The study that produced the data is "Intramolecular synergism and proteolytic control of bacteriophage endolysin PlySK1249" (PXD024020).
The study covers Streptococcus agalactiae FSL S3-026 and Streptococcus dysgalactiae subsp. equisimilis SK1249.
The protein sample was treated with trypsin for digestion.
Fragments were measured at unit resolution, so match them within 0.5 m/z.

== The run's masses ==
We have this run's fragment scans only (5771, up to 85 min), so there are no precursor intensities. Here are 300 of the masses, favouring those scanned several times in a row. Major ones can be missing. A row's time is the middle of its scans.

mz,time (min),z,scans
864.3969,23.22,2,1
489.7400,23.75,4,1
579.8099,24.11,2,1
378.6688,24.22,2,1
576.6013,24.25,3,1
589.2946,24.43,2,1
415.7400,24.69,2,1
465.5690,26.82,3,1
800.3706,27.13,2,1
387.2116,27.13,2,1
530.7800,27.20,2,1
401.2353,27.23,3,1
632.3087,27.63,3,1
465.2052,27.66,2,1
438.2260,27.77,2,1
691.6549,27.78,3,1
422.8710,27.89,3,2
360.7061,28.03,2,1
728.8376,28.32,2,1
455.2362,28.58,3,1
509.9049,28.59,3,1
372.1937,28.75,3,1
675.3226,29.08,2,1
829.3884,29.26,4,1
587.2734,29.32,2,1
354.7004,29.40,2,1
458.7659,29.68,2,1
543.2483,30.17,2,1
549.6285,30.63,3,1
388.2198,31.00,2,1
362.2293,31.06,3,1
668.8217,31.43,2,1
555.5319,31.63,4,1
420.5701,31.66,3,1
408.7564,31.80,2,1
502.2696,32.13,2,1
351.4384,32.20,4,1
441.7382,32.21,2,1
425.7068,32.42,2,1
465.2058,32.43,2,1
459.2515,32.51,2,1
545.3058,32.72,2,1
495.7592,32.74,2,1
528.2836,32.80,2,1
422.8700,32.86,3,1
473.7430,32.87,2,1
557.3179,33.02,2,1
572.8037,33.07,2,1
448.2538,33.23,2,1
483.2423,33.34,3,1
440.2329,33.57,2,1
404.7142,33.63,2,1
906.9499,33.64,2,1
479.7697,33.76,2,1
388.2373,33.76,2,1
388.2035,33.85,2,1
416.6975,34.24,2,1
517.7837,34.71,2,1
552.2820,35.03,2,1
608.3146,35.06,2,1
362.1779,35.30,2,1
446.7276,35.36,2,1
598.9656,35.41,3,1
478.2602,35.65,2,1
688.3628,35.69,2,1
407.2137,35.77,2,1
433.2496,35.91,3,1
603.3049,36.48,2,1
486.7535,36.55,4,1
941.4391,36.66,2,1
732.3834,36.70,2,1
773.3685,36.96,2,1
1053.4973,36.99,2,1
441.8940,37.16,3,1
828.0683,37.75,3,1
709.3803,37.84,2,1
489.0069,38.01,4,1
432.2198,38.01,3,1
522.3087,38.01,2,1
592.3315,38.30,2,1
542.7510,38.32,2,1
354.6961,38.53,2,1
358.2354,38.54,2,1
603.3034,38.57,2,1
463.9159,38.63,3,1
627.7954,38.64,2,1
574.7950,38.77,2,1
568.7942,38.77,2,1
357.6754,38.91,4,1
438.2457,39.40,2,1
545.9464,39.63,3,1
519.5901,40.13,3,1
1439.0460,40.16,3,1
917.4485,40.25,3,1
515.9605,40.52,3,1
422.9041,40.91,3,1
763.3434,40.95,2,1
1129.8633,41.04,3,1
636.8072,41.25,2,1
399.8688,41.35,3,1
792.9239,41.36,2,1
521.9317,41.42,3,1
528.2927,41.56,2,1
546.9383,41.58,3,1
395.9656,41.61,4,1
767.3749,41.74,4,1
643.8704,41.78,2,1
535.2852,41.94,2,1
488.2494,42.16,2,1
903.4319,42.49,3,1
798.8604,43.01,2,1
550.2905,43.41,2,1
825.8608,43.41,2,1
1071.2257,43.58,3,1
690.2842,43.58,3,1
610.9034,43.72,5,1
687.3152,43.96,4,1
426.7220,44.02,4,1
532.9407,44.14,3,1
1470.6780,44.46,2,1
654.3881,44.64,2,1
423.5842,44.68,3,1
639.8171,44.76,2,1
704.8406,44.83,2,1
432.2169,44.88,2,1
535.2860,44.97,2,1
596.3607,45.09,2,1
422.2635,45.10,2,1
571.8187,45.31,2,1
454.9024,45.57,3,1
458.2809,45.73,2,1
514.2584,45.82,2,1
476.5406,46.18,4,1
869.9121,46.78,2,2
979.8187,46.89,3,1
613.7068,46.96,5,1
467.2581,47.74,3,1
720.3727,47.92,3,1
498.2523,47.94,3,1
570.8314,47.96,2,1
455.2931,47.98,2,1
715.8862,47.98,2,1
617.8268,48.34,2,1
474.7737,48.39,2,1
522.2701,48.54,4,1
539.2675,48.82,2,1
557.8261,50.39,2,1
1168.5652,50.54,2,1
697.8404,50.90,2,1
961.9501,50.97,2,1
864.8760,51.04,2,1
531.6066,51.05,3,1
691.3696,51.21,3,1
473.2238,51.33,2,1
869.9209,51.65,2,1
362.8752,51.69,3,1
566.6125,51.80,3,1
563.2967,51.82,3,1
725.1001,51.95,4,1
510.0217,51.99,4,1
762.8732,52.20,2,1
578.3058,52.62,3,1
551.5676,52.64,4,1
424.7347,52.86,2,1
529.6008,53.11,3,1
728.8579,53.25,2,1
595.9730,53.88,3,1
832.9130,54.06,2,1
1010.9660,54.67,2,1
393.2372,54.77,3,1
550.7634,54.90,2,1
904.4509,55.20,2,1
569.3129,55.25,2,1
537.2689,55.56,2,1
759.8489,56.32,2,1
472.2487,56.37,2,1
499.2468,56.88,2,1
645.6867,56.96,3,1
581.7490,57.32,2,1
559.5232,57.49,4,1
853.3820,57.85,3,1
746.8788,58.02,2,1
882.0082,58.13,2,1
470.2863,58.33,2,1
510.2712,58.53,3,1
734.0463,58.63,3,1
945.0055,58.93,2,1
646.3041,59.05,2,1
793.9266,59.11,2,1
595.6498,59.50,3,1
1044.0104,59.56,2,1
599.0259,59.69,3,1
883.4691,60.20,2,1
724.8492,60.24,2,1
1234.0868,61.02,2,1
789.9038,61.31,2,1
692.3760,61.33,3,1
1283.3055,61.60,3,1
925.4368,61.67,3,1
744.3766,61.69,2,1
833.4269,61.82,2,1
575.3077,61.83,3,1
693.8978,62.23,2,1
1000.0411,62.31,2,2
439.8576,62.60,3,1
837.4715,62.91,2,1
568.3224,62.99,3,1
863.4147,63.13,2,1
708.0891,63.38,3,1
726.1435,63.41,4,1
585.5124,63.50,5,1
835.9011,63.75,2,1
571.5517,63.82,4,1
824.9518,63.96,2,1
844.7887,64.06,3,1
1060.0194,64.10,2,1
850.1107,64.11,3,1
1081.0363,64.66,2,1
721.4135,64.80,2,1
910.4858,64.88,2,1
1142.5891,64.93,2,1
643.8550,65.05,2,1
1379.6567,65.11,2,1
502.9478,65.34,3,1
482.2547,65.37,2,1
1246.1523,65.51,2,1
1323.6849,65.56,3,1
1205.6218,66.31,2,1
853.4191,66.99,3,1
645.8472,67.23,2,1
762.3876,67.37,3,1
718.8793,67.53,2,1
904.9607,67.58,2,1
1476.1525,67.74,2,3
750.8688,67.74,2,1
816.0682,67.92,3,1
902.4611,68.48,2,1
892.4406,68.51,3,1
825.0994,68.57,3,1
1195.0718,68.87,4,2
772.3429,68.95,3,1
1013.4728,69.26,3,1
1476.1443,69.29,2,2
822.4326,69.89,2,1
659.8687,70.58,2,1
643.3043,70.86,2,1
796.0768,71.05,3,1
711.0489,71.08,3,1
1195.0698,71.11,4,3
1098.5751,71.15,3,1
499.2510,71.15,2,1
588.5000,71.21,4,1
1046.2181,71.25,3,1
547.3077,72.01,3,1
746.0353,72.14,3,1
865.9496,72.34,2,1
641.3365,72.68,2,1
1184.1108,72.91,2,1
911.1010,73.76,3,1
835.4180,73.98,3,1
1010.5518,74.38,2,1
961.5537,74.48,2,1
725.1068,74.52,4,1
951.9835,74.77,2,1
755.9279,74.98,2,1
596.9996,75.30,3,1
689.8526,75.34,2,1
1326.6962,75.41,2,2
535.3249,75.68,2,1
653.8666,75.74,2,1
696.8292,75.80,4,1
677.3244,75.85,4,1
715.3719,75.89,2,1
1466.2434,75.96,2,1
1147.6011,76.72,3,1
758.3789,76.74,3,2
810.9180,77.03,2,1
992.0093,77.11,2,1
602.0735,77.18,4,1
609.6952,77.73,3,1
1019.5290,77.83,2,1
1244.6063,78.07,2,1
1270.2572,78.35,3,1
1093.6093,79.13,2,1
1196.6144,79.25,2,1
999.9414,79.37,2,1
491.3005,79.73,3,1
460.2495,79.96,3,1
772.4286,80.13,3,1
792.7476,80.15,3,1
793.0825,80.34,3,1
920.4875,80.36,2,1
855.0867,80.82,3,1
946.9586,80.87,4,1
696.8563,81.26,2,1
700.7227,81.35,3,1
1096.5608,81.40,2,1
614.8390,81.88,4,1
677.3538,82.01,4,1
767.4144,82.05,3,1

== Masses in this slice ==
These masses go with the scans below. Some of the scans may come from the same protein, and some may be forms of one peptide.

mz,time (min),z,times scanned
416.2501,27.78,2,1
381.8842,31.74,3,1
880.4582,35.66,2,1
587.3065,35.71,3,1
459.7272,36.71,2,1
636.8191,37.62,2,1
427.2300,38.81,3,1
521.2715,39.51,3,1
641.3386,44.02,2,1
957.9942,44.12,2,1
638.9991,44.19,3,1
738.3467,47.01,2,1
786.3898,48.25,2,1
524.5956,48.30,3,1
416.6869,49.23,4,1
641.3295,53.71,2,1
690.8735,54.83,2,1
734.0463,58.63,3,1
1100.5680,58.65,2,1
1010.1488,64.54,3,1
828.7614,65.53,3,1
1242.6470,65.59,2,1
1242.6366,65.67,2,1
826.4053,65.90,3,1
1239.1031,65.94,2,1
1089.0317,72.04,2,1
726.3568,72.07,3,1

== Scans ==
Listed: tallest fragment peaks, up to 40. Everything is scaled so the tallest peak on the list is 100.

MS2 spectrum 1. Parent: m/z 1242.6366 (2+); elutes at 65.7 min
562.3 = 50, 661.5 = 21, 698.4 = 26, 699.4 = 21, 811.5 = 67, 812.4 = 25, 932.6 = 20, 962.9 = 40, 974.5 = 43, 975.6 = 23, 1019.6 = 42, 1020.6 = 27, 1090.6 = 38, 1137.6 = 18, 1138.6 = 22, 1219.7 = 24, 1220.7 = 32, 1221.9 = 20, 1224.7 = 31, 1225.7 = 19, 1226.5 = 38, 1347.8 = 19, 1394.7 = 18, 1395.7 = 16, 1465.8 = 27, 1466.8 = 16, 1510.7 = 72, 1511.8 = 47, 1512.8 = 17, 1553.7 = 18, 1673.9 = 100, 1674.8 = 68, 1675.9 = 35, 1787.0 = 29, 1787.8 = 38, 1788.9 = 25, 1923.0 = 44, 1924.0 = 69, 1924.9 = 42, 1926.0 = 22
Annotated peaks: y6 562.3 | y7 661.5 | y10 932.6 | y11 1019.6 | y12 1090.6 | y13 1219.7 | y14 1347.8 | y15 1510.7 | y16 1673.9 | y17 1787.0 | y18 1924.0 | y18++ 962.9 | b6 698.4 | b7 811.5 | b8 974.5 | b9 1137.6 | b11 1394.7 | b12 1465.8 | b17 1923.0 | b7 M+1 812.4 | b8 M+1 975.6 | y11 M+1 1020.6 | b11 M+1 1395.7 | b12 M+1 1466.8 | y15 M+1 1511.8 | y16 M+1 1674.8 | y17 M+1 1787.8 | y18 M+1 1924.9
Peptide candidates:
1. GLYNIHLYYQEASGTLVGVTGTK, probability 0.99

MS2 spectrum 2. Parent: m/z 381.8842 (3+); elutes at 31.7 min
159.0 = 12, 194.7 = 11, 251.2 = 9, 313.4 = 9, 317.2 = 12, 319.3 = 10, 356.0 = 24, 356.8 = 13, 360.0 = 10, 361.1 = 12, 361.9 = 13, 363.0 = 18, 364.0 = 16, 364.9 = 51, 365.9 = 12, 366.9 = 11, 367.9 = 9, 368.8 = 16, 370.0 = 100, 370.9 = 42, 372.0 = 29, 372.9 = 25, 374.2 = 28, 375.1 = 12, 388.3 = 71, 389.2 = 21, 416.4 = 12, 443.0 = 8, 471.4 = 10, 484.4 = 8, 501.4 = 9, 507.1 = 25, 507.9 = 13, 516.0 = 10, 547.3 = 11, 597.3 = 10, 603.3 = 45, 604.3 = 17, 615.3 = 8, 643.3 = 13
Annotated peaks: y3 317.2 | y4 388.3 | y5 501.4 | y5++ 251.2 | y10++ 516.0 | b6 643.3 | y5-NH3 484.4 | y9-H2O++ 443.0 | y4 M+1 389.2
Peptide candidates:
1. IKDDNGIAAVK, probability 0.95

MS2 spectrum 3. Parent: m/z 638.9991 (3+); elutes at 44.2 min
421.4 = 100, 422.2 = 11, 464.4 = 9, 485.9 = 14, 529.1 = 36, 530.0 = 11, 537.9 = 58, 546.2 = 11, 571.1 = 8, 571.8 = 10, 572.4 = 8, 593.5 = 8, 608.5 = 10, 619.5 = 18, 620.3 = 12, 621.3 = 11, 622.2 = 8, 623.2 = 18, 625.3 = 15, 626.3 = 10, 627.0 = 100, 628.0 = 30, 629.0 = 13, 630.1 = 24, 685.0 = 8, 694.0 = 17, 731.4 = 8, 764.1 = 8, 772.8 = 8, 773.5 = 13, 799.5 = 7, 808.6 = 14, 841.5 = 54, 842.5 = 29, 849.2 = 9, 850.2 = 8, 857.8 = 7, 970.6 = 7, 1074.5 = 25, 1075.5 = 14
Annotated peaks: y8 841.5 | y8++ 421.4 | y9 970.6 | y9++ 485.9 | y11++ 593.5 | y13++ 694.0 | y15++ 772.8 | y16++ 808.6 | y17++ 857.8 | b11 1074.5 | b11++ 537.9 | y13-H2O++ 685.0 | b7-H2O 625.3 | b10-H2O++ 464.4 | b6 or b11-H2O++ 529.1 | y8 M+1 842.5 | b11 M+1 1075.5
Peptide candidates:
1. VTVAGTNSSQEPIENGLAK, probability 0.90

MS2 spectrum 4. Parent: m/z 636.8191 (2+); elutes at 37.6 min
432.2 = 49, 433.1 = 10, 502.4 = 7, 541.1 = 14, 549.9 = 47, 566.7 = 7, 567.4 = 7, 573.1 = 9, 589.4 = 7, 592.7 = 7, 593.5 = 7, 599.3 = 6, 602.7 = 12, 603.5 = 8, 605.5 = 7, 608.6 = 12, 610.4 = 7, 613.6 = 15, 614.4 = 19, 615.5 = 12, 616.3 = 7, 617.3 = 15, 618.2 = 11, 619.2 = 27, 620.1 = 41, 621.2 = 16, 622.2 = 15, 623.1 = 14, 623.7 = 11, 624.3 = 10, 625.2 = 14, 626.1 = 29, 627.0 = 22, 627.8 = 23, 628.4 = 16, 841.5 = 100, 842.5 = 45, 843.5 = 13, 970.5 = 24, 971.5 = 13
Compared with scan 3, this peptide measures about 642.35 Da lighter. Shared peaks include that scan's y8 and y9. Moved by the same mass: that scan's b11 to 432.2 (b4 here).
Annotated peaks: y5 502.4 | y8 841.5 | y9 970.5 | y10++ 549.9 | b4 432.2 | precursor-H2O++ 627.8 | b4 M+1 433.1 | y8 M+1 842.5 | y9 M+1 971.5
Peptide candidates:
1. SSQEPIENGLAK, probability 0.60

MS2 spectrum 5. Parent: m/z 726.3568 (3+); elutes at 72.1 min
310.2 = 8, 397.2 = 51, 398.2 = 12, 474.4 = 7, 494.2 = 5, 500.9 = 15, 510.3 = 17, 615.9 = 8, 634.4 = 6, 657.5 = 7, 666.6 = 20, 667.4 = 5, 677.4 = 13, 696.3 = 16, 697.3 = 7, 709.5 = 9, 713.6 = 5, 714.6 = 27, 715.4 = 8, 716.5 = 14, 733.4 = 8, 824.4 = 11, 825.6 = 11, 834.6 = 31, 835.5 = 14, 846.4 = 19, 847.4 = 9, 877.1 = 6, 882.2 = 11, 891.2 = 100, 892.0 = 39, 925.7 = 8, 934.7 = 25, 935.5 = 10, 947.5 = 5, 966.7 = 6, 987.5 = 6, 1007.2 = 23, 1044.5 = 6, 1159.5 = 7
Annotated peaks: y2 310.2 | y3 397.2 | y4 510.3 | y5 696.3 | y6 824.4 | y7 987.5 | y7++ 494.2 | y8 1044.5 | y9 1159.5 | y10++ 615.9 | y11++ 666.6 | b5 634.4 | b6 733.4 | b7 846.4 | b8 947.5 | b8++ 474.4 | b12++ 677.4 | b14++ 834.6 | b15++ 891.2 | b16++ 934.7 | b9-H2O++ 500.9 | b17-H2O++ 1007.2 | y3 M+1 398.2 | y5 M+1 697.3 | b7 M+1 847.4
Peptide candidates:
1. INYDQVLTADGYQWISYK, probability 0.99

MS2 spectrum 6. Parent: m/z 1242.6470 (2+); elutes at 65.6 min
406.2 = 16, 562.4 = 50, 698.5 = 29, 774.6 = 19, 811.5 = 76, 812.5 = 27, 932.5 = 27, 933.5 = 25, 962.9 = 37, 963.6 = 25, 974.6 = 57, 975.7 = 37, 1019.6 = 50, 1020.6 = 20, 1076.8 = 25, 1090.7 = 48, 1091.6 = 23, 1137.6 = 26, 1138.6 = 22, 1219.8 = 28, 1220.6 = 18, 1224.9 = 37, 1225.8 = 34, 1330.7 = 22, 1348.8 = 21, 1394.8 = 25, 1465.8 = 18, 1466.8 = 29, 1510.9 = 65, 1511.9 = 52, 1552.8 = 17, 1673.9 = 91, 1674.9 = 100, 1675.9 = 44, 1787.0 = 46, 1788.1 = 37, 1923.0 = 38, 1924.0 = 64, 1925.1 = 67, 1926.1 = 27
The same precursor as scan 1 and at about the same time. Shared peaks include scan 1's y11, y12, y13, y15, y16, y17, y18 and y18++.
Annotated peaks: y4 406.2 | y6 562.4 | y8 774.6 | y10 932.5 | y11 1019.6 | y12 1090.7 | y13 1219.8 | y15 1510.9 | y16 1673.9 | y17 1787.0 | y18 1924.0 | y18++ 962.9 | b6 698.5 | b7 811.5 | b8 974.6 | b9 1137.6 | b11 1394.8 | b12 1465.8 | b13 1552.8 | b17 1923.0 | y14-NH3 1330.7 | b7 M+1 812.5 | b8 M+1 975.7 | y11 M+1 1020.6 | y12 M+1 1091.6 | b9 M+1 1138.6 | y13 M+1 1220.6 | y15 M+1 1511.9 | y16 M+1 1674.9 | y17 M+1 1788.1 | y18 M+1 1925.1
Peptide candidates:
1. GLYNIHLYYQEASGTLVGVTGTK, probability 0.99

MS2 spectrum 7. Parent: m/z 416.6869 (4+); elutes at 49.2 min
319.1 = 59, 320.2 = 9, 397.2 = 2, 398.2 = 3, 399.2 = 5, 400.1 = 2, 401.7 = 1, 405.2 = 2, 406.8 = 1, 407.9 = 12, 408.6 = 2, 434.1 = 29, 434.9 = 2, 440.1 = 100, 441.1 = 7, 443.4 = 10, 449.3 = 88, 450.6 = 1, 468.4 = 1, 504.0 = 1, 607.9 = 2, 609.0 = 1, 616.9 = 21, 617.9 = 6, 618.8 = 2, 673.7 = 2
Annotated peaks: no ion series assigned
Peptide candidates: unknown

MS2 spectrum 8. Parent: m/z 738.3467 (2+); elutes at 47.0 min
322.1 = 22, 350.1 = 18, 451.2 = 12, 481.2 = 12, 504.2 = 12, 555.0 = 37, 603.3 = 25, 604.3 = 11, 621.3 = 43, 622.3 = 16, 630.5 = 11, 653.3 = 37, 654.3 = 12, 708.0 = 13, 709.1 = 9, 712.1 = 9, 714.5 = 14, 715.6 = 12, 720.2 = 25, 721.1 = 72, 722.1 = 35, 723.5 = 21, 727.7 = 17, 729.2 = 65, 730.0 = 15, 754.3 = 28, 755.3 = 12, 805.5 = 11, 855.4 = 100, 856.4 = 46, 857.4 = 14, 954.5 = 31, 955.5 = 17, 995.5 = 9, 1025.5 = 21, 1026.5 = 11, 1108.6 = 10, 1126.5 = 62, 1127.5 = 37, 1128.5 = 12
Annotated peaks: y4 481.2 | y6 653.3 | y7 754.3 | y8 855.4 | y9 954.5 | y10 1025.5 | y11 1126.5 | b2 350.1 | b3 451.2 | b5 621.3 | b9 995.5 | y11-H2O 1108.6 | b4-H2O 504.2 | b5-H2O 603.3 | b7-H2O 805.5 | a2 322.1 | precursor-H2O++ 729.2 | b5-H2O M+1 604.3 | b5 M+1 622.3 | y6 M+1 654.3 | y7 M+1 755.3 | y8 M+1 856.4 | y9 M+1 955.5 | y10 M+1 1026.5 | y11 M+1 1127.5
Peptide candidates:
1. WYTAVTTGDGNYK, probability 0.99

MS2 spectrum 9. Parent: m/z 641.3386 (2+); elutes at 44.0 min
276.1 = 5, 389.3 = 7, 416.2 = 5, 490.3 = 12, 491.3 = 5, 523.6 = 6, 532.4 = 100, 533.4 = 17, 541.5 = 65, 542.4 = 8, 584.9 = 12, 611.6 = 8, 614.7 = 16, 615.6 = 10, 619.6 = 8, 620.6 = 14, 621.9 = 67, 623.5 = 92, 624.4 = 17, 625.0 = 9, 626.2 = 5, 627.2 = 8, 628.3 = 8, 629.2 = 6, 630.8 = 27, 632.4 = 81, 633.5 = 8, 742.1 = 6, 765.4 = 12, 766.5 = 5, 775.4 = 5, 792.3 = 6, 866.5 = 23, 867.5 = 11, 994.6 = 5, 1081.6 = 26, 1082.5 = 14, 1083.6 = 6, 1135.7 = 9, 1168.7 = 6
Annotated peaks: y2 276.1 | y3 389.3 | y4 490.3 | y6 765.4 | y7 866.5 | y8 994.6 | y9 1081.6 | y9++ 541.5 | y10 1168.7 | y10++ 584.9 | b4 416.2 | b7 792.3 | b10 1135.7 | y9-H2O++ 532.4 | b6-H2O 627.2 | b7-NH3 775.4 | precursor-H2O++ 632.4 | y4 M+1 491.3 | y6 M+1 766.5 | y7 M+1 867.5 | y9 M+1 1082.5
Peptide candidates:
1. ISSQTQFTLEK, probability 0.99

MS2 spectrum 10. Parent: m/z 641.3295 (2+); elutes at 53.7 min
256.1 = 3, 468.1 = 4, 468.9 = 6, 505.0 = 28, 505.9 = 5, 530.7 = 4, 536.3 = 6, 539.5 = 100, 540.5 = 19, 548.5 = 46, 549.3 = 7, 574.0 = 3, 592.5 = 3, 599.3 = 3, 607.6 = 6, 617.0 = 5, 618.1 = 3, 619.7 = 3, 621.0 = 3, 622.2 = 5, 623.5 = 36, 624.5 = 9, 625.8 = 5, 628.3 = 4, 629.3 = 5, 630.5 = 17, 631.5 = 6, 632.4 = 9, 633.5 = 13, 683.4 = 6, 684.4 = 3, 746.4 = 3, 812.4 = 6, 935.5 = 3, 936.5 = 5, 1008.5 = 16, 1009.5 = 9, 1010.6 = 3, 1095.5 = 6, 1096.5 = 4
Annotated peaks: y4 536.3 | y5 683.4 | y6 812.4 | y8 1008.5 | y8++ 505.0 | y9 1095.5 | y9++ 548.5 | b6 599.3 | b7 746.4 | y9-H2O++ 539.5 | b3-H2O 256.1 | precursor-H2O++ 632.4 | y5 M+1 684.4 | y8 M+1 1009.5 | y9 M+1 1096.5
Peptide candidates:
1. VSSPVEFNFQK, probability 0.99

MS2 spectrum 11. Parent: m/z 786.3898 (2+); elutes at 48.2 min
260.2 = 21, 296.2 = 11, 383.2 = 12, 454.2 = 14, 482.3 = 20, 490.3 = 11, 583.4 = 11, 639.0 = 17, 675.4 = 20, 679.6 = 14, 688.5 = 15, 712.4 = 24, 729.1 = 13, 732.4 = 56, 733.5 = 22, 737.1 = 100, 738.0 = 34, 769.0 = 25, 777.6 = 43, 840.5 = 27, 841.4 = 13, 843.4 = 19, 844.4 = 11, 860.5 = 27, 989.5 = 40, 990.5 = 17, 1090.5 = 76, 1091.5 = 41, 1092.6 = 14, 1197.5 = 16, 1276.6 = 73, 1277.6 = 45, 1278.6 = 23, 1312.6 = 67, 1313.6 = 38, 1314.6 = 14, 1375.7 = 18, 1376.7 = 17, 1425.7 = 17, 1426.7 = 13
Annotated peaks: y2 260.2 | y4 490.3 | y6 675.4 | y7 732.4 | y8 860.5 | y9 989.5 | y10 1090.5 | y11 1276.6 | y11++ 639.0 | y12 1375.7 | y12++ 688.5 | y13++ 737.1 | b3 296.2 | b4 482.3 | b5 583.4 | b6 712.4 | b7 840.5 | b11 1197.5 | b12 1312.6 | b13 1425.7 | y8-NH3 843.4 | a4 454.2 | precursor-H2O++ 777.6 | y7 M+1 733.5 | b7 M+1 841.4 | y8-NH3 M+1 844.4 | y9 M+1 990.5 | y10 M+1 1091.5 | y11 M+1 1277.6 | b12 M+1 1313.6 | y12 M+1 1376.7 | b13 M+1 1426.7
Peptide candidates:
1. VPVWTEQGGQDDIK, probability 0.99

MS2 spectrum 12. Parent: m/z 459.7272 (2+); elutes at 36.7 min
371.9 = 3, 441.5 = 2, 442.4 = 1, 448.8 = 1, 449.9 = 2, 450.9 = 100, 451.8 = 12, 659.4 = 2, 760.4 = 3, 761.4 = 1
Annotated peaks: y5 659.4 | y6 760.4 | y6-H2O++ 371.9 | precursor-H2O++ 450.9 | y6 M+1 761.4
Peptide candidates:
1. TGTYTFTK, probability 0.90

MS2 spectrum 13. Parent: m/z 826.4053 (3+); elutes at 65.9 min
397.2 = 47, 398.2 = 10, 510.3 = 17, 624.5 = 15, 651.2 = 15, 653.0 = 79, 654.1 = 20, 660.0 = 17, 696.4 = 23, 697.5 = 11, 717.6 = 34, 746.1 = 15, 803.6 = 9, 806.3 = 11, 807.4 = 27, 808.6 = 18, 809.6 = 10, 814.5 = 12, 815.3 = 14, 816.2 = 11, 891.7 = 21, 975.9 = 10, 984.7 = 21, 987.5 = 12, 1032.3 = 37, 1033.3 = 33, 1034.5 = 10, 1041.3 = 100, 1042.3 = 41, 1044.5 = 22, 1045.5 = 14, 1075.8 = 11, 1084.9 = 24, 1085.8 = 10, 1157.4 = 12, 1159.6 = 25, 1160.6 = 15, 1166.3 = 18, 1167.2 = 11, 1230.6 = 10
Compared with scan 5, this peptide measures about 300.15 Da heavier. Recurring here: scan 5's y3, y4, y5, y7, y8 and y9. Moved by the same mass, divided by the ion's charge: scan 5's b8++ to 624.5 (b11++ here), b14++ to 984.7 (b17++ here), b15++ to 1041.3 (b18++ here), b16++ to 1084.9 (b19++ here).
Annotated peaks: y3 397.2 | y4 510.3 | y5 696.4 | y7 987.5 | y8 1044.5 | y9 1159.6 | y10 1230.6 | b7 806.3 | b11++ 624.5 | b12++ 660.0 | b13++ 717.6 | b14++ 746.1 | b16++ 891.7 | b17++ 984.7 | b18++ 1041.3 | b19++ 1084.9 | b20++ 1166.3 | y6-NH3 or y20+++ 807.4 | y17++ or b18-H2O++ 1032.3 | y3 M+1 398.2 | y5 M+1 697.5 | y8 M+1 1045.5 | y9 M+1 1160.6
Peptide candidates:
1. GDKINYDQVLTADGYQWISYK, probability 0.99

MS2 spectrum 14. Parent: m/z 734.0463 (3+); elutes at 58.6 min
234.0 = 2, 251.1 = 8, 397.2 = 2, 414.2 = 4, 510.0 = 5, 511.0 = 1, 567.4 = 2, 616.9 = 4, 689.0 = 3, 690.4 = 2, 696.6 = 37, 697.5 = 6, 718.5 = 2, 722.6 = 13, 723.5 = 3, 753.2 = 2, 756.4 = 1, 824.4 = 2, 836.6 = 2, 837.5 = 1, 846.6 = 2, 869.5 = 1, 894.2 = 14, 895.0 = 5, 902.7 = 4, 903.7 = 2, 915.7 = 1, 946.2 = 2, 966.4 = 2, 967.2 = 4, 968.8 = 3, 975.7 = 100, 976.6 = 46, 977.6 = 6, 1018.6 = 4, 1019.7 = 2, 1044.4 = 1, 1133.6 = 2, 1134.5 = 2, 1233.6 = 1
Annotated peaks: y3 397.2 | y8 1018.6 | y9 1133.6 | y10++ 616.9 | y12++ 722.6 | y15++ 894.2 | y16++ 975.7 | b2 251.1 | b3 414.2 | b6 756.4 | b7 869.5 | b8 968.8 | b12++ 689.0 | b15++ 902.7 | y5 or y17+++ 696.6 | y8 M+1 1019.7
Peptide candidates:
1. IHYDQVLVVDGHQWISYK, probability 0.99

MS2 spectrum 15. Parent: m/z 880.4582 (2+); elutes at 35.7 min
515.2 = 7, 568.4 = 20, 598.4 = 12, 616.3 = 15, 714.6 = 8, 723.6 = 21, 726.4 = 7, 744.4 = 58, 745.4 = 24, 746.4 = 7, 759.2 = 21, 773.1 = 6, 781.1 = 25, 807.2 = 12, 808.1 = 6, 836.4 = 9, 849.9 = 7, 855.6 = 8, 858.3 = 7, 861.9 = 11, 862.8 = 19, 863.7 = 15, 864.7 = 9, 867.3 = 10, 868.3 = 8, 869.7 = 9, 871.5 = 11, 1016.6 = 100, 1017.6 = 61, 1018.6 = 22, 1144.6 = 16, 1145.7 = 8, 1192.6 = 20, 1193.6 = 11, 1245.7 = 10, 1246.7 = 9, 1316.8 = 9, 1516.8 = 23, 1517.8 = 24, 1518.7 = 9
Annotated peaks: y5 568.4 | y9 1016.6 | y10 1144.6 | y11 1245.7 | y12 1316.8 | y13++ 723.6 | y14++ 781.1 | b5 515.2 | b6 616.3 | b7 744.4 | b11 1192.6 | b14 1516.8 | b14++ 759.2 | b6-H2O 598.4 | b7-H2O 726.4 | precursor-H2O++ 871.5 | b7 M+1 745.4 | y9 M+1 1017.6 | y10 M+1 1145.7 | b11 M+1 1193.6 | y11 M+1 1246.7 | b14 M+1 1517.8
Peptide candidates:
1. AKDEATKPTSYPNLPK, probability 0.90

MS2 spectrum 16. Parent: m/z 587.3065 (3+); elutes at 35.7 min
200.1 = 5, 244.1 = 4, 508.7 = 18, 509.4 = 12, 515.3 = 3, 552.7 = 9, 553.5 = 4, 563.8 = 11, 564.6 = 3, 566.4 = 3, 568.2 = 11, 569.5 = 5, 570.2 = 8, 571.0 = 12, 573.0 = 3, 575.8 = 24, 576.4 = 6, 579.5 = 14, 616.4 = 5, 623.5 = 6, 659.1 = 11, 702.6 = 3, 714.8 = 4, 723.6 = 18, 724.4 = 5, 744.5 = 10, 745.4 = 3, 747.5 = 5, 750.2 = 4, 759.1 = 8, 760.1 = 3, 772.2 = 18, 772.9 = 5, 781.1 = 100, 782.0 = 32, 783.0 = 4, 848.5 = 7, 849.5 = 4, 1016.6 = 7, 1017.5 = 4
The same neutral mass as scan 15, in a different charge state and at about the same time. Recurring here: scan 15's b6, b7, b14++, y5, y9, y13++ and y14++.
Annotated peaks: y2 244.1 | y5 568.2 | y9 1016.6 | y9++ 508.7 | y10++ 573.0 | y11++ 623.5 | y12++ 659.1 | y13++ 723.6 | y14++ 781.1 | b2 200.1 | b6 616.4 | b7 744.5 | b13++ 702.6 | b14++ 759.1 | y14-H2O++ 772.2 | y15+++ or y10-H2O++ 563.8 | b7 M+1 745.4 | y9 M+1 1017.5
Peptide candidates:
1. AKDEATKPTSYPNLPK, probability 0.90

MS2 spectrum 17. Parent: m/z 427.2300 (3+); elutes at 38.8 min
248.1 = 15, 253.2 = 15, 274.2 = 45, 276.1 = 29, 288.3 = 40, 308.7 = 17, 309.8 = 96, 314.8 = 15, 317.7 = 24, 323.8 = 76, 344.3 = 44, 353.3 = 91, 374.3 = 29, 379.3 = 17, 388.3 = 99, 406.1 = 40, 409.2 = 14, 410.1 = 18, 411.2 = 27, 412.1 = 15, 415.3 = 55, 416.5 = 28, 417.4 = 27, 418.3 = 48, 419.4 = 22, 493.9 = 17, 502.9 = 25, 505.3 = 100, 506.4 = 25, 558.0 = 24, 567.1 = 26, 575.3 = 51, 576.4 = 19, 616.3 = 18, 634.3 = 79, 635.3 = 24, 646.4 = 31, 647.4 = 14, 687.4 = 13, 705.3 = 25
Annotated peaks: y4 575.3 | y4++ 288.3 | y5 646.4 | y5++ 323.8 | y6++ 388.3 | b3 406.1 | b4 505.3 | b5 634.3 | b5++ 317.7 | b6 705.3 | b6++ 353.3 | b5-H2O 616.3 | b5-H2O++ 308.7 | b6-H2O++ 344.3 | b4 M+1 506.4 | y4 M+1 576.4 | b5 M+1 635.3 | y5 M+1 647.4
Peptide candidates:
1. LYEVEAYHKK, probability 0.99

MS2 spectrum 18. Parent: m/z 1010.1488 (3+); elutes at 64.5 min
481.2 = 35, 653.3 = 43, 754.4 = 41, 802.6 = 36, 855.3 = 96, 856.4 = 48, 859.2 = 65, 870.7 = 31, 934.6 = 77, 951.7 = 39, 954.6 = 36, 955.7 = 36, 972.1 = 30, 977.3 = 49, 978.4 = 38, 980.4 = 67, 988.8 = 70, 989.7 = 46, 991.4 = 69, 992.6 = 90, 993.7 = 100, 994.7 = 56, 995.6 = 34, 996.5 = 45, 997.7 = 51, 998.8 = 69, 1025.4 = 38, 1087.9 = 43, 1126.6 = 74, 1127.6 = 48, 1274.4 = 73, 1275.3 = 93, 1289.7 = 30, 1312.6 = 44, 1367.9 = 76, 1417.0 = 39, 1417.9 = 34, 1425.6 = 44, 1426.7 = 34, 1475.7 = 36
Against scan 11, this peptide measures about 1456.66 Da heavier. Shared peaks include scan 11's b12 and b13. Moved by the same mass, divided by the ion's charge: scan 11's y12++ to 1417.0 (y25++ here).
Annotated peaks: y4 481.2 | y6 653.3 | y7 754.4 | y8 855.3 | y10 1025.4 | y11 1126.6 | y12 1289.7 | y13 1475.7 | y14++ 802.6 | y15++ 859.2 | y23++ 1274.4 | y25++ 1417.0 | y26+++ 977.3 | b12 1312.6 | b13 1425.6 | b15++ 870.7 | b19++ 1087.9 | y9 or b9 954.6 | y8 M+1 856.4 | y11 M+1 1127.6 | b13 M+1 1426.7
Peptide candidates:
1. VPVWTEQGGQDDIKWYTAVTTGDGNYK, probability 0.90

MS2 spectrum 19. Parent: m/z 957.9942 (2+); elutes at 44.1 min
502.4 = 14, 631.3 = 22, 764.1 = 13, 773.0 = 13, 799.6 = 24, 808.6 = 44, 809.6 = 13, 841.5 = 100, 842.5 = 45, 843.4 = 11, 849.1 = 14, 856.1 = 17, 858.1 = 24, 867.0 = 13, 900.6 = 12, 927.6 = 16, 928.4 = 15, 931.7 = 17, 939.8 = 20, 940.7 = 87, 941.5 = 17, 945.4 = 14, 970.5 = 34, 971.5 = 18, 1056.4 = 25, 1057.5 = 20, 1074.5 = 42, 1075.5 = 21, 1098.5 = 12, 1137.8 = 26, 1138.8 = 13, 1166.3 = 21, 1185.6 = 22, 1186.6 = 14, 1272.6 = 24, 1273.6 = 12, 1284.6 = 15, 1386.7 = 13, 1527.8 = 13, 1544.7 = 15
Same neutral mass as scan 3, at another charge and at about the same time. The peaks in common include scan 3's b11, y8, y9, y15++, y16++ and y17++.
Annotated peaks: y5 502.4 | y6 631.3 | y8 841.5 | y9 970.5 | y10 1098.5 | y11 1185.6 | y12 1272.6 | y13 1386.7 | y15 1544.7 | y15++ 773.0 | y16++ 808.6 | y17++ 858.1 | b10 945.4 | b11 1074.5 | b13 1284.6 | b11-H2O 1056.4 | y8 M+1 842.5 | y9 M+1 971.5 | b11-H2O M+1 1057.5 | b11 M+1 1075.5 | y11 M+1 1186.6 | y12 M+1 1273.6
Peptide candidates:
1. VTVAGTNSSQEPIENGLAK, probability 0.99

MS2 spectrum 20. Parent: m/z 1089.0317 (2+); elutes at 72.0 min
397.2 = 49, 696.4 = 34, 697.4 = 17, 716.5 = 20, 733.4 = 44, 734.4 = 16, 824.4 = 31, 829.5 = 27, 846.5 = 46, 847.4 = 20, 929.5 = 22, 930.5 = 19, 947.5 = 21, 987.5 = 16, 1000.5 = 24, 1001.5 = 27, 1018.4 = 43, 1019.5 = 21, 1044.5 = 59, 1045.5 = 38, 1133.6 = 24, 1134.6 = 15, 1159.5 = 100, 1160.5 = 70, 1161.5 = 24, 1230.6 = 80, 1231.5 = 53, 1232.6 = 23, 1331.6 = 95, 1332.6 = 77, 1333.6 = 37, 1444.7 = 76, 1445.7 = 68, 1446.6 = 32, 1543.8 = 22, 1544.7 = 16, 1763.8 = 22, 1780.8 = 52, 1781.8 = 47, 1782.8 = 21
The same neutral mass as scan 5, in a different charge state and at about the same time. Shared peaks include that scan's b7, b8, y3, y5, y6, y7, y8 and y9.
Annotated peaks: y3 397.2 | y5 696.4 | y6 824.4 | y7 987.5 | y8 1044.5 | y9 1159.5 | y10 1230.6 | y11 1331.6 | y12 1444.7 | y13 1543.8 | b6 733.4 | b7 846.5 | b8 947.5 | b9 1018.4 | b10 1133.6 | b15 1780.8 | b6-NH3 716.5 | b7-NH3 829.5 | b8-H2O 929.5 | b9-H2O 1000.5 | b9-NH3 1001.5 | b15-NH3 1763.8 | y5 M+1 697.4 | b6 M+1 734.4 | b7 M+1 847.4 | b9 M+1 1019.5 | y8 M+1 1045.5 | b10 M+1 1134.6 | y9 M+1 1160.5 | y10 M+1 1231.5 | y11 M+1 1332.6 | y12 M+1 1445.7 | y13 M+1 1544.7 | b15 M+1 1781.8
Peptide candidates:
1. INYDQVLTADGYQWISYK, probability 0.99

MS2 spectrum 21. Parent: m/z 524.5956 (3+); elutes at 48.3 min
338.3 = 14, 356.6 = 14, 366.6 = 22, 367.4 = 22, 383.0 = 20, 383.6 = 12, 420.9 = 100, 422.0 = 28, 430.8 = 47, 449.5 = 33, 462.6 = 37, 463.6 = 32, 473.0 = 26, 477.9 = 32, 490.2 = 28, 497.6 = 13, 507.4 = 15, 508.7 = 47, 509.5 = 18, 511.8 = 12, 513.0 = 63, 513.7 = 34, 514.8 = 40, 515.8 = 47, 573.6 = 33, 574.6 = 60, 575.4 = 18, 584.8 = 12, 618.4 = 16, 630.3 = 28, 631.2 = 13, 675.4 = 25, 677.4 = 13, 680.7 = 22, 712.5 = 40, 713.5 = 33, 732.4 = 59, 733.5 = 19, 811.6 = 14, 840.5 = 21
The same neutral mass as scan 11, in a different charge state and at about the same time. Recurring here: scan 11's b6, b7, y4, y6 and y7.
Annotated peaks: y4 490.2 | y5 618.4 | y6 675.4 | y6++ 338.3 | y7 732.4 | y7++ 366.6 | y8++ 430.8 | b6 712.5 | b7 840.5 | b7++ 420.9 | b8++ 449.5 | b9++ 477.9 | y7 M+1 733.5
Peptide candidates:
1. VPVWTEQGGQDDIK, probability 0.90

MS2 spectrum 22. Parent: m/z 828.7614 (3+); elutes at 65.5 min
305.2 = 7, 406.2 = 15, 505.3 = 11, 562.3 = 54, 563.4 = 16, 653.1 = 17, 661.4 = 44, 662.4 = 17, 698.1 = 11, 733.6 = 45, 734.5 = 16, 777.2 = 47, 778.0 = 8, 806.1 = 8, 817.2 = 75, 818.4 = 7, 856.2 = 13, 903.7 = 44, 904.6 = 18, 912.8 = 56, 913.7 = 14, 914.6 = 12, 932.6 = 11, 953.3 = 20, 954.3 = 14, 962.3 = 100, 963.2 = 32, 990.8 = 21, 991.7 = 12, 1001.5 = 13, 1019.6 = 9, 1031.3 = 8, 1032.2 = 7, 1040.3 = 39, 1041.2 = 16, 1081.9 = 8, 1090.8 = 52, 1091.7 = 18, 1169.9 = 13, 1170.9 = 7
The same neutral mass as scan 1, at another charge and at about the same time. The peaks in common include scan 1's y6, y7, y10 and y11.
Annotated peaks: y3 305.2 | y4 406.2 | y5 505.3 | y6 562.3 | y7 661.4 | y10 932.6 | y11 1019.6 | b11++ 698.1 | b12++ 733.6 | b13++ 777.2 | b15++ 856.2 | b16++ 912.8 | b18++ 990.8 | b19++ 1040.3 | b22++ 1169.9 | y11-H2O 1001.5 | b16-H2O++ 903.7 | b19-H2O++ 1031.3 | b17++ or y18++ 962.3 | b20++ or y12 1090.8 | y6 M+1 563.4 | y7 M+1 662.4
Peptide candidates:
1. GLYNIHLYYQEASGTLVGVTGTK, probability 0.99

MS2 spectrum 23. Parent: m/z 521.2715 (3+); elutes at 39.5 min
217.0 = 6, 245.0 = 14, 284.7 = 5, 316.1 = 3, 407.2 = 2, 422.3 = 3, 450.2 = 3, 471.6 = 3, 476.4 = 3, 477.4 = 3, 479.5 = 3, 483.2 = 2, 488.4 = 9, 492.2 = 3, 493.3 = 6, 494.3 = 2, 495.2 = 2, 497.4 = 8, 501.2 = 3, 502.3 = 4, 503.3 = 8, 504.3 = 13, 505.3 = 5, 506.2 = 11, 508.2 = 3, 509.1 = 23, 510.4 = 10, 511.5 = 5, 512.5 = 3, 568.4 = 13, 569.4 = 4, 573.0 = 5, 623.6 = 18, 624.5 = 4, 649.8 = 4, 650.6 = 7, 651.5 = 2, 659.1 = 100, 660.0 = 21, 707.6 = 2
Annotated peaks: y5 568.4 | y9++ 509.1 | y10++ 573.0 | y11++ 623.6 | y12++ 659.1 | b2 245.0 | b3 316.1 | b9++ 497.4 | b9-H2O++ 488.4 | y5 M+1 569.4
Peptide candidates:
1. DEATKPTSYPNLPK isolated at M+1, probability 0.99

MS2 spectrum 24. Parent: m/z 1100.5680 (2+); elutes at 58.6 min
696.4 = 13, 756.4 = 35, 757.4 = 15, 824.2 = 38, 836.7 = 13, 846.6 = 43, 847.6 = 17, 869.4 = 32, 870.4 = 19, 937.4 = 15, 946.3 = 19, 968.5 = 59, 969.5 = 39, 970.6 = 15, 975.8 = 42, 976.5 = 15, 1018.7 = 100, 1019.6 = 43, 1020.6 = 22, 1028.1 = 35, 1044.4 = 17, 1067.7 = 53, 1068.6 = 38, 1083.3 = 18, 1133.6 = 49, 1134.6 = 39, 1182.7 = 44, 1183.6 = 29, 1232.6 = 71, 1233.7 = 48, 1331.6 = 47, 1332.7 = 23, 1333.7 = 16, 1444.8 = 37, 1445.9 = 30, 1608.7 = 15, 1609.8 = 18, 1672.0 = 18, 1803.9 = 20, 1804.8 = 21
The same neutral mass as scan 14, at another charge and at about the same time. Shared peaks include that scan's b6, b7, b8, y8, y9 and y16++.
Annotated peaks: y5 696.4 | y8 1018.7 | y9 1133.6 | y10 1232.6 | y11 1331.6 | y12 1444.8 | y14 1672.0 | y14++ 836.7 | y16++ 975.8 | y17++ 1044.4 | b6 756.4 | b7 869.4 | b8 968.5 | b9 1067.7 | b10 1182.7 | b15 1803.9 | b6 M+1 757.4 | b7 M+1 870.4 | b8 M+1 969.5 | y8 M+1 1019.6 | b9 M+1 1068.6 | y9 M+1 1134.6 | b10 M+1 1183.6 | y10 M+1 1233.7 | y11 M+1 1332.7 | y12 M+1 1445.9 | b15 M+1 1804.8
Peptide candidates:
1. IHYDQVLVVDGHQWISYK, probability 0.99

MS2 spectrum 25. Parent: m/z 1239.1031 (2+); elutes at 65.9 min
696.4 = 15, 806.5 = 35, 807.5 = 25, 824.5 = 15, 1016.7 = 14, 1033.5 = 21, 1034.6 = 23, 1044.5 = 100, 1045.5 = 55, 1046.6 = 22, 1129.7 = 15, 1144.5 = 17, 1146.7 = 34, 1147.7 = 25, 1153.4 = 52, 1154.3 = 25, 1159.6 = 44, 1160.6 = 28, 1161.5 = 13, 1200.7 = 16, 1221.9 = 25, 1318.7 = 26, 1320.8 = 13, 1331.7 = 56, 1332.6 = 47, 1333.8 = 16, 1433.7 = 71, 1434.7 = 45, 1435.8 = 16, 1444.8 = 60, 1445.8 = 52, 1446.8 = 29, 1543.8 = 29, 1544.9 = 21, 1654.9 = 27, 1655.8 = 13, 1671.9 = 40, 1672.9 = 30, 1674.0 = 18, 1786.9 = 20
Same neutral mass as scan 13, at another charge and at about the same time. Recurring here: scan 13's b7, y5, y8 and y9.
Annotated peaks: y5 696.4 | y6 824.5 | y8 1044.5 | y9 1159.6 | y11 1331.7 | y12 1444.8 | y13 1543.8 | y14 1671.9 | y15 1786.9 | y19++ 1153.4 | b7 806.5 | b9 1033.5 | b10 1146.7 | b12 1318.7 | b13 1433.7 | y14-NH3 1654.9 | b10-NH3 1129.7 | y8 M+1 1045.5 | b10 M+1 1147.7 | y9 M+1 1160.6 | y11 M+1 1332.6 | b13 M+1 1434.7 | y12 M+1 1445.8 | y13 M+1 1544.9 | y14-NH3 M+1 1655.8 | y14 M+1 1672.9
Peptide candidates:
1. GDKINYDQVLTADGYQWISYK, probability 0.99

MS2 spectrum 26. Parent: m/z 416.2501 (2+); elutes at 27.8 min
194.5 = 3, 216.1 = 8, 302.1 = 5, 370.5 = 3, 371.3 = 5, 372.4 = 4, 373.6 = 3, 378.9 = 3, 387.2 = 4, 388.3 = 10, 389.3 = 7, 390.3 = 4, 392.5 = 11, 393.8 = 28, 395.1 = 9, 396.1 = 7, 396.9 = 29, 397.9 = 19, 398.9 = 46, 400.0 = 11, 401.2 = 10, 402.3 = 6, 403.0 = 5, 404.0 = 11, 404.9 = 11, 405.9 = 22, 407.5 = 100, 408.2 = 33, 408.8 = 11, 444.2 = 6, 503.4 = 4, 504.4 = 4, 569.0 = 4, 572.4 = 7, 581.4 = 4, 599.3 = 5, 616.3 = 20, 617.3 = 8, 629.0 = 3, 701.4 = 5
Annotated peaks: y4 388.3 | y6 616.3 | b2 216.1 | b4 444.2 | b6 572.4 | y4-NH3 371.3 | y6-NH3 599.3 | precursor-H2O++ 407.5 | precursor-NH3++ 408.2 | y6 M+1 617.3
Peptide candidates:
1. KSEVAGIK, probability 0.35
2. QSLDKIK, probability 0.25
Different peptides fit this precursor.

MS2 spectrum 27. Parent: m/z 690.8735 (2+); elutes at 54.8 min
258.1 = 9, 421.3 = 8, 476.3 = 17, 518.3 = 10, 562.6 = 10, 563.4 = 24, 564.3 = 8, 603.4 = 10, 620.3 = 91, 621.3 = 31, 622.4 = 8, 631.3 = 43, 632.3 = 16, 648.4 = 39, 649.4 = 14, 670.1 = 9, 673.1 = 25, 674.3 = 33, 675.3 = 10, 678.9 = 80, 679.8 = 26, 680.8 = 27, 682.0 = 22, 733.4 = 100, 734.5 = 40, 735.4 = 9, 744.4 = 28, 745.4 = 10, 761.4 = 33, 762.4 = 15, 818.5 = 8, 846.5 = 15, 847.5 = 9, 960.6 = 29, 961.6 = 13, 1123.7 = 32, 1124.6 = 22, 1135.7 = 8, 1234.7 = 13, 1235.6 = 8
Annotated peaks: y4 476.3 | y5 563.4 | y6 620.3 | y7 733.4 | y8 846.5 | y9 960.6 | y10 1123.7 | y10++ 562.6 | b3 258.1 | b4 421.3 | b6 648.4 | b7 761.4 | b8 818.5 | b11 1135.7 | b12 1234.7 | y6-NH3 603.4 | b5-NH3 518.3 | b7-NH3 744.4 | b6-NH3 or y12-H2O++ 631.3 | y5 M+1 564.3 | y6 M+1 621.3 | b6 M+1 649.4 | y7 M+1 734.5 | b7-NH3 M+1 745.4 | b7 M+1 762.4 | y8 M+1 847.5 | y9 M+1 961.6 | y10 M+1 1124.6 | b12 M+1 1235.6
Peptide candidates:
1. TGVYNIIGSTEVK, probability 0.99

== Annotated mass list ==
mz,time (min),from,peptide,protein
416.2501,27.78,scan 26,KSEVAGIK (only a guess),-
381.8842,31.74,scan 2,IKDDNGIAAVK,Surface antigen-related protein (A0A0H1ZMZ4)
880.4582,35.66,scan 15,AKDEATKPTSYPNLPK,Surface antigen-related protein (A0A0H1ZMZ4)
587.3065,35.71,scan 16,AKDEATKPTSYPNLPK,Surface antigen-related protein (A0A0H1ZMZ4)
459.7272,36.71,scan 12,TGTYTFTK,Surface antigen-related protein (A0A0H1ZMZ4)
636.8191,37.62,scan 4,SSQEPIENGLAK (uncertain),"Surface antigen-related protein (A0A0H1ZMZ4), if the peptide is right"
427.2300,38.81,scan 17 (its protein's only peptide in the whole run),LYEVEAYHKK,ATPase (A0A0H1UNQ9) (rests on one peptide)
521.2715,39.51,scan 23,DEATKPTSYPNLPK isolated at M+1,Surface antigen-related protein (A0A0H1ZMZ4)
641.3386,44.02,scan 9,ISSQTQFTLEK,Surface antigen-related protein (A0A0H1ZMZ4)
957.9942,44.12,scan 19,VTVAGTNSSQEPIENGLAK,Surface antigen-related protein (A0A0H1ZMZ4)
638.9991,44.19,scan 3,VTVAGTNSSQEPIENGLAK,Surface antigen-related protein (A0A0H1ZMZ4)
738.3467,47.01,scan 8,WYTAVTTGDGNYK,Surface antigen-related protein (A0A0H1ZMZ4)
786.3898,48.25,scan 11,VPVWTEQGGQDDIK,Surface antigen-related protein (A0A0H1ZMZ4)
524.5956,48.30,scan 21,VPVWTEQGGQDDIK,Surface antigen-related protein (A0A0H1ZMZ4)
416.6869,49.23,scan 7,unknown,-
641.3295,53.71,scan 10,VSSPVEFNFQK,Surface antigen-related protein (A0A0H1ZMZ4)
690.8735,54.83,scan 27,TGVYNIIGSTEVK,Surface antigen-related protein (A0A0H1ZMZ4)
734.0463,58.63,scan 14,IHYDQVLVVDGHQWISYK,Surface antigen-related protein (A0A0H1ZMZ4)
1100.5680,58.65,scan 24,IHYDQVLVVDGHQWISYK,Surface antigen-related protein (A0A0H1ZMZ4)
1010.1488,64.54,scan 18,VPVWTEQGGQDDIKWYTAVTTGDGNYK,Surface antigen-related protein (A0A0H1ZMZ4)
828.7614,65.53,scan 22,GLYNIHLYYQEASGTLVGVTGTK,Surface antigen-related protein (A0A0H1ZMZ4)
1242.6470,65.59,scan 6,GLYNIHLYYQEASGTLVGVTGTK,Surface antigen-related protein (A0A0H1ZMZ4)
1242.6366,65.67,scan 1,GLYNIHLYYQEASGTLVGVTGTK,Surface antigen-related protein (A0A0H1ZMZ4)
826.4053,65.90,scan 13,GDKINYDQVLTADGYQWISYK,Surface antigen-related protein (A0A0H1ZMZ4)
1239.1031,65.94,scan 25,GDKINYDQVLTADGYQWISYK,Surface antigen-related protein (A0A0H1ZMZ4)
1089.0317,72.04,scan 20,INYDQVLTADGYQWISYK,Surface antigen-related protein (A0A0H1ZMZ4)
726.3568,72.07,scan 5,INYDQVLTADGYQWISYK,Surface antigen-related protein (A0A0H1ZMZ4)

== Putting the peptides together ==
- Scans 1, 2, 3, 5, 6, 8, 9, 10, 11, 12, 13, 14, 15, 16, 18, 19, 20, 21, 22, 23, 24, 25 and 27: 15 peptides of Surface antigen-related protein (NCTC8181_01991, A0A0H1ZMZ4). These scans cover residues 308-345, 358-412, 417-448, 469-492, 502-512 and 516-533 of its 544 residues. Scan 4 may belong here too.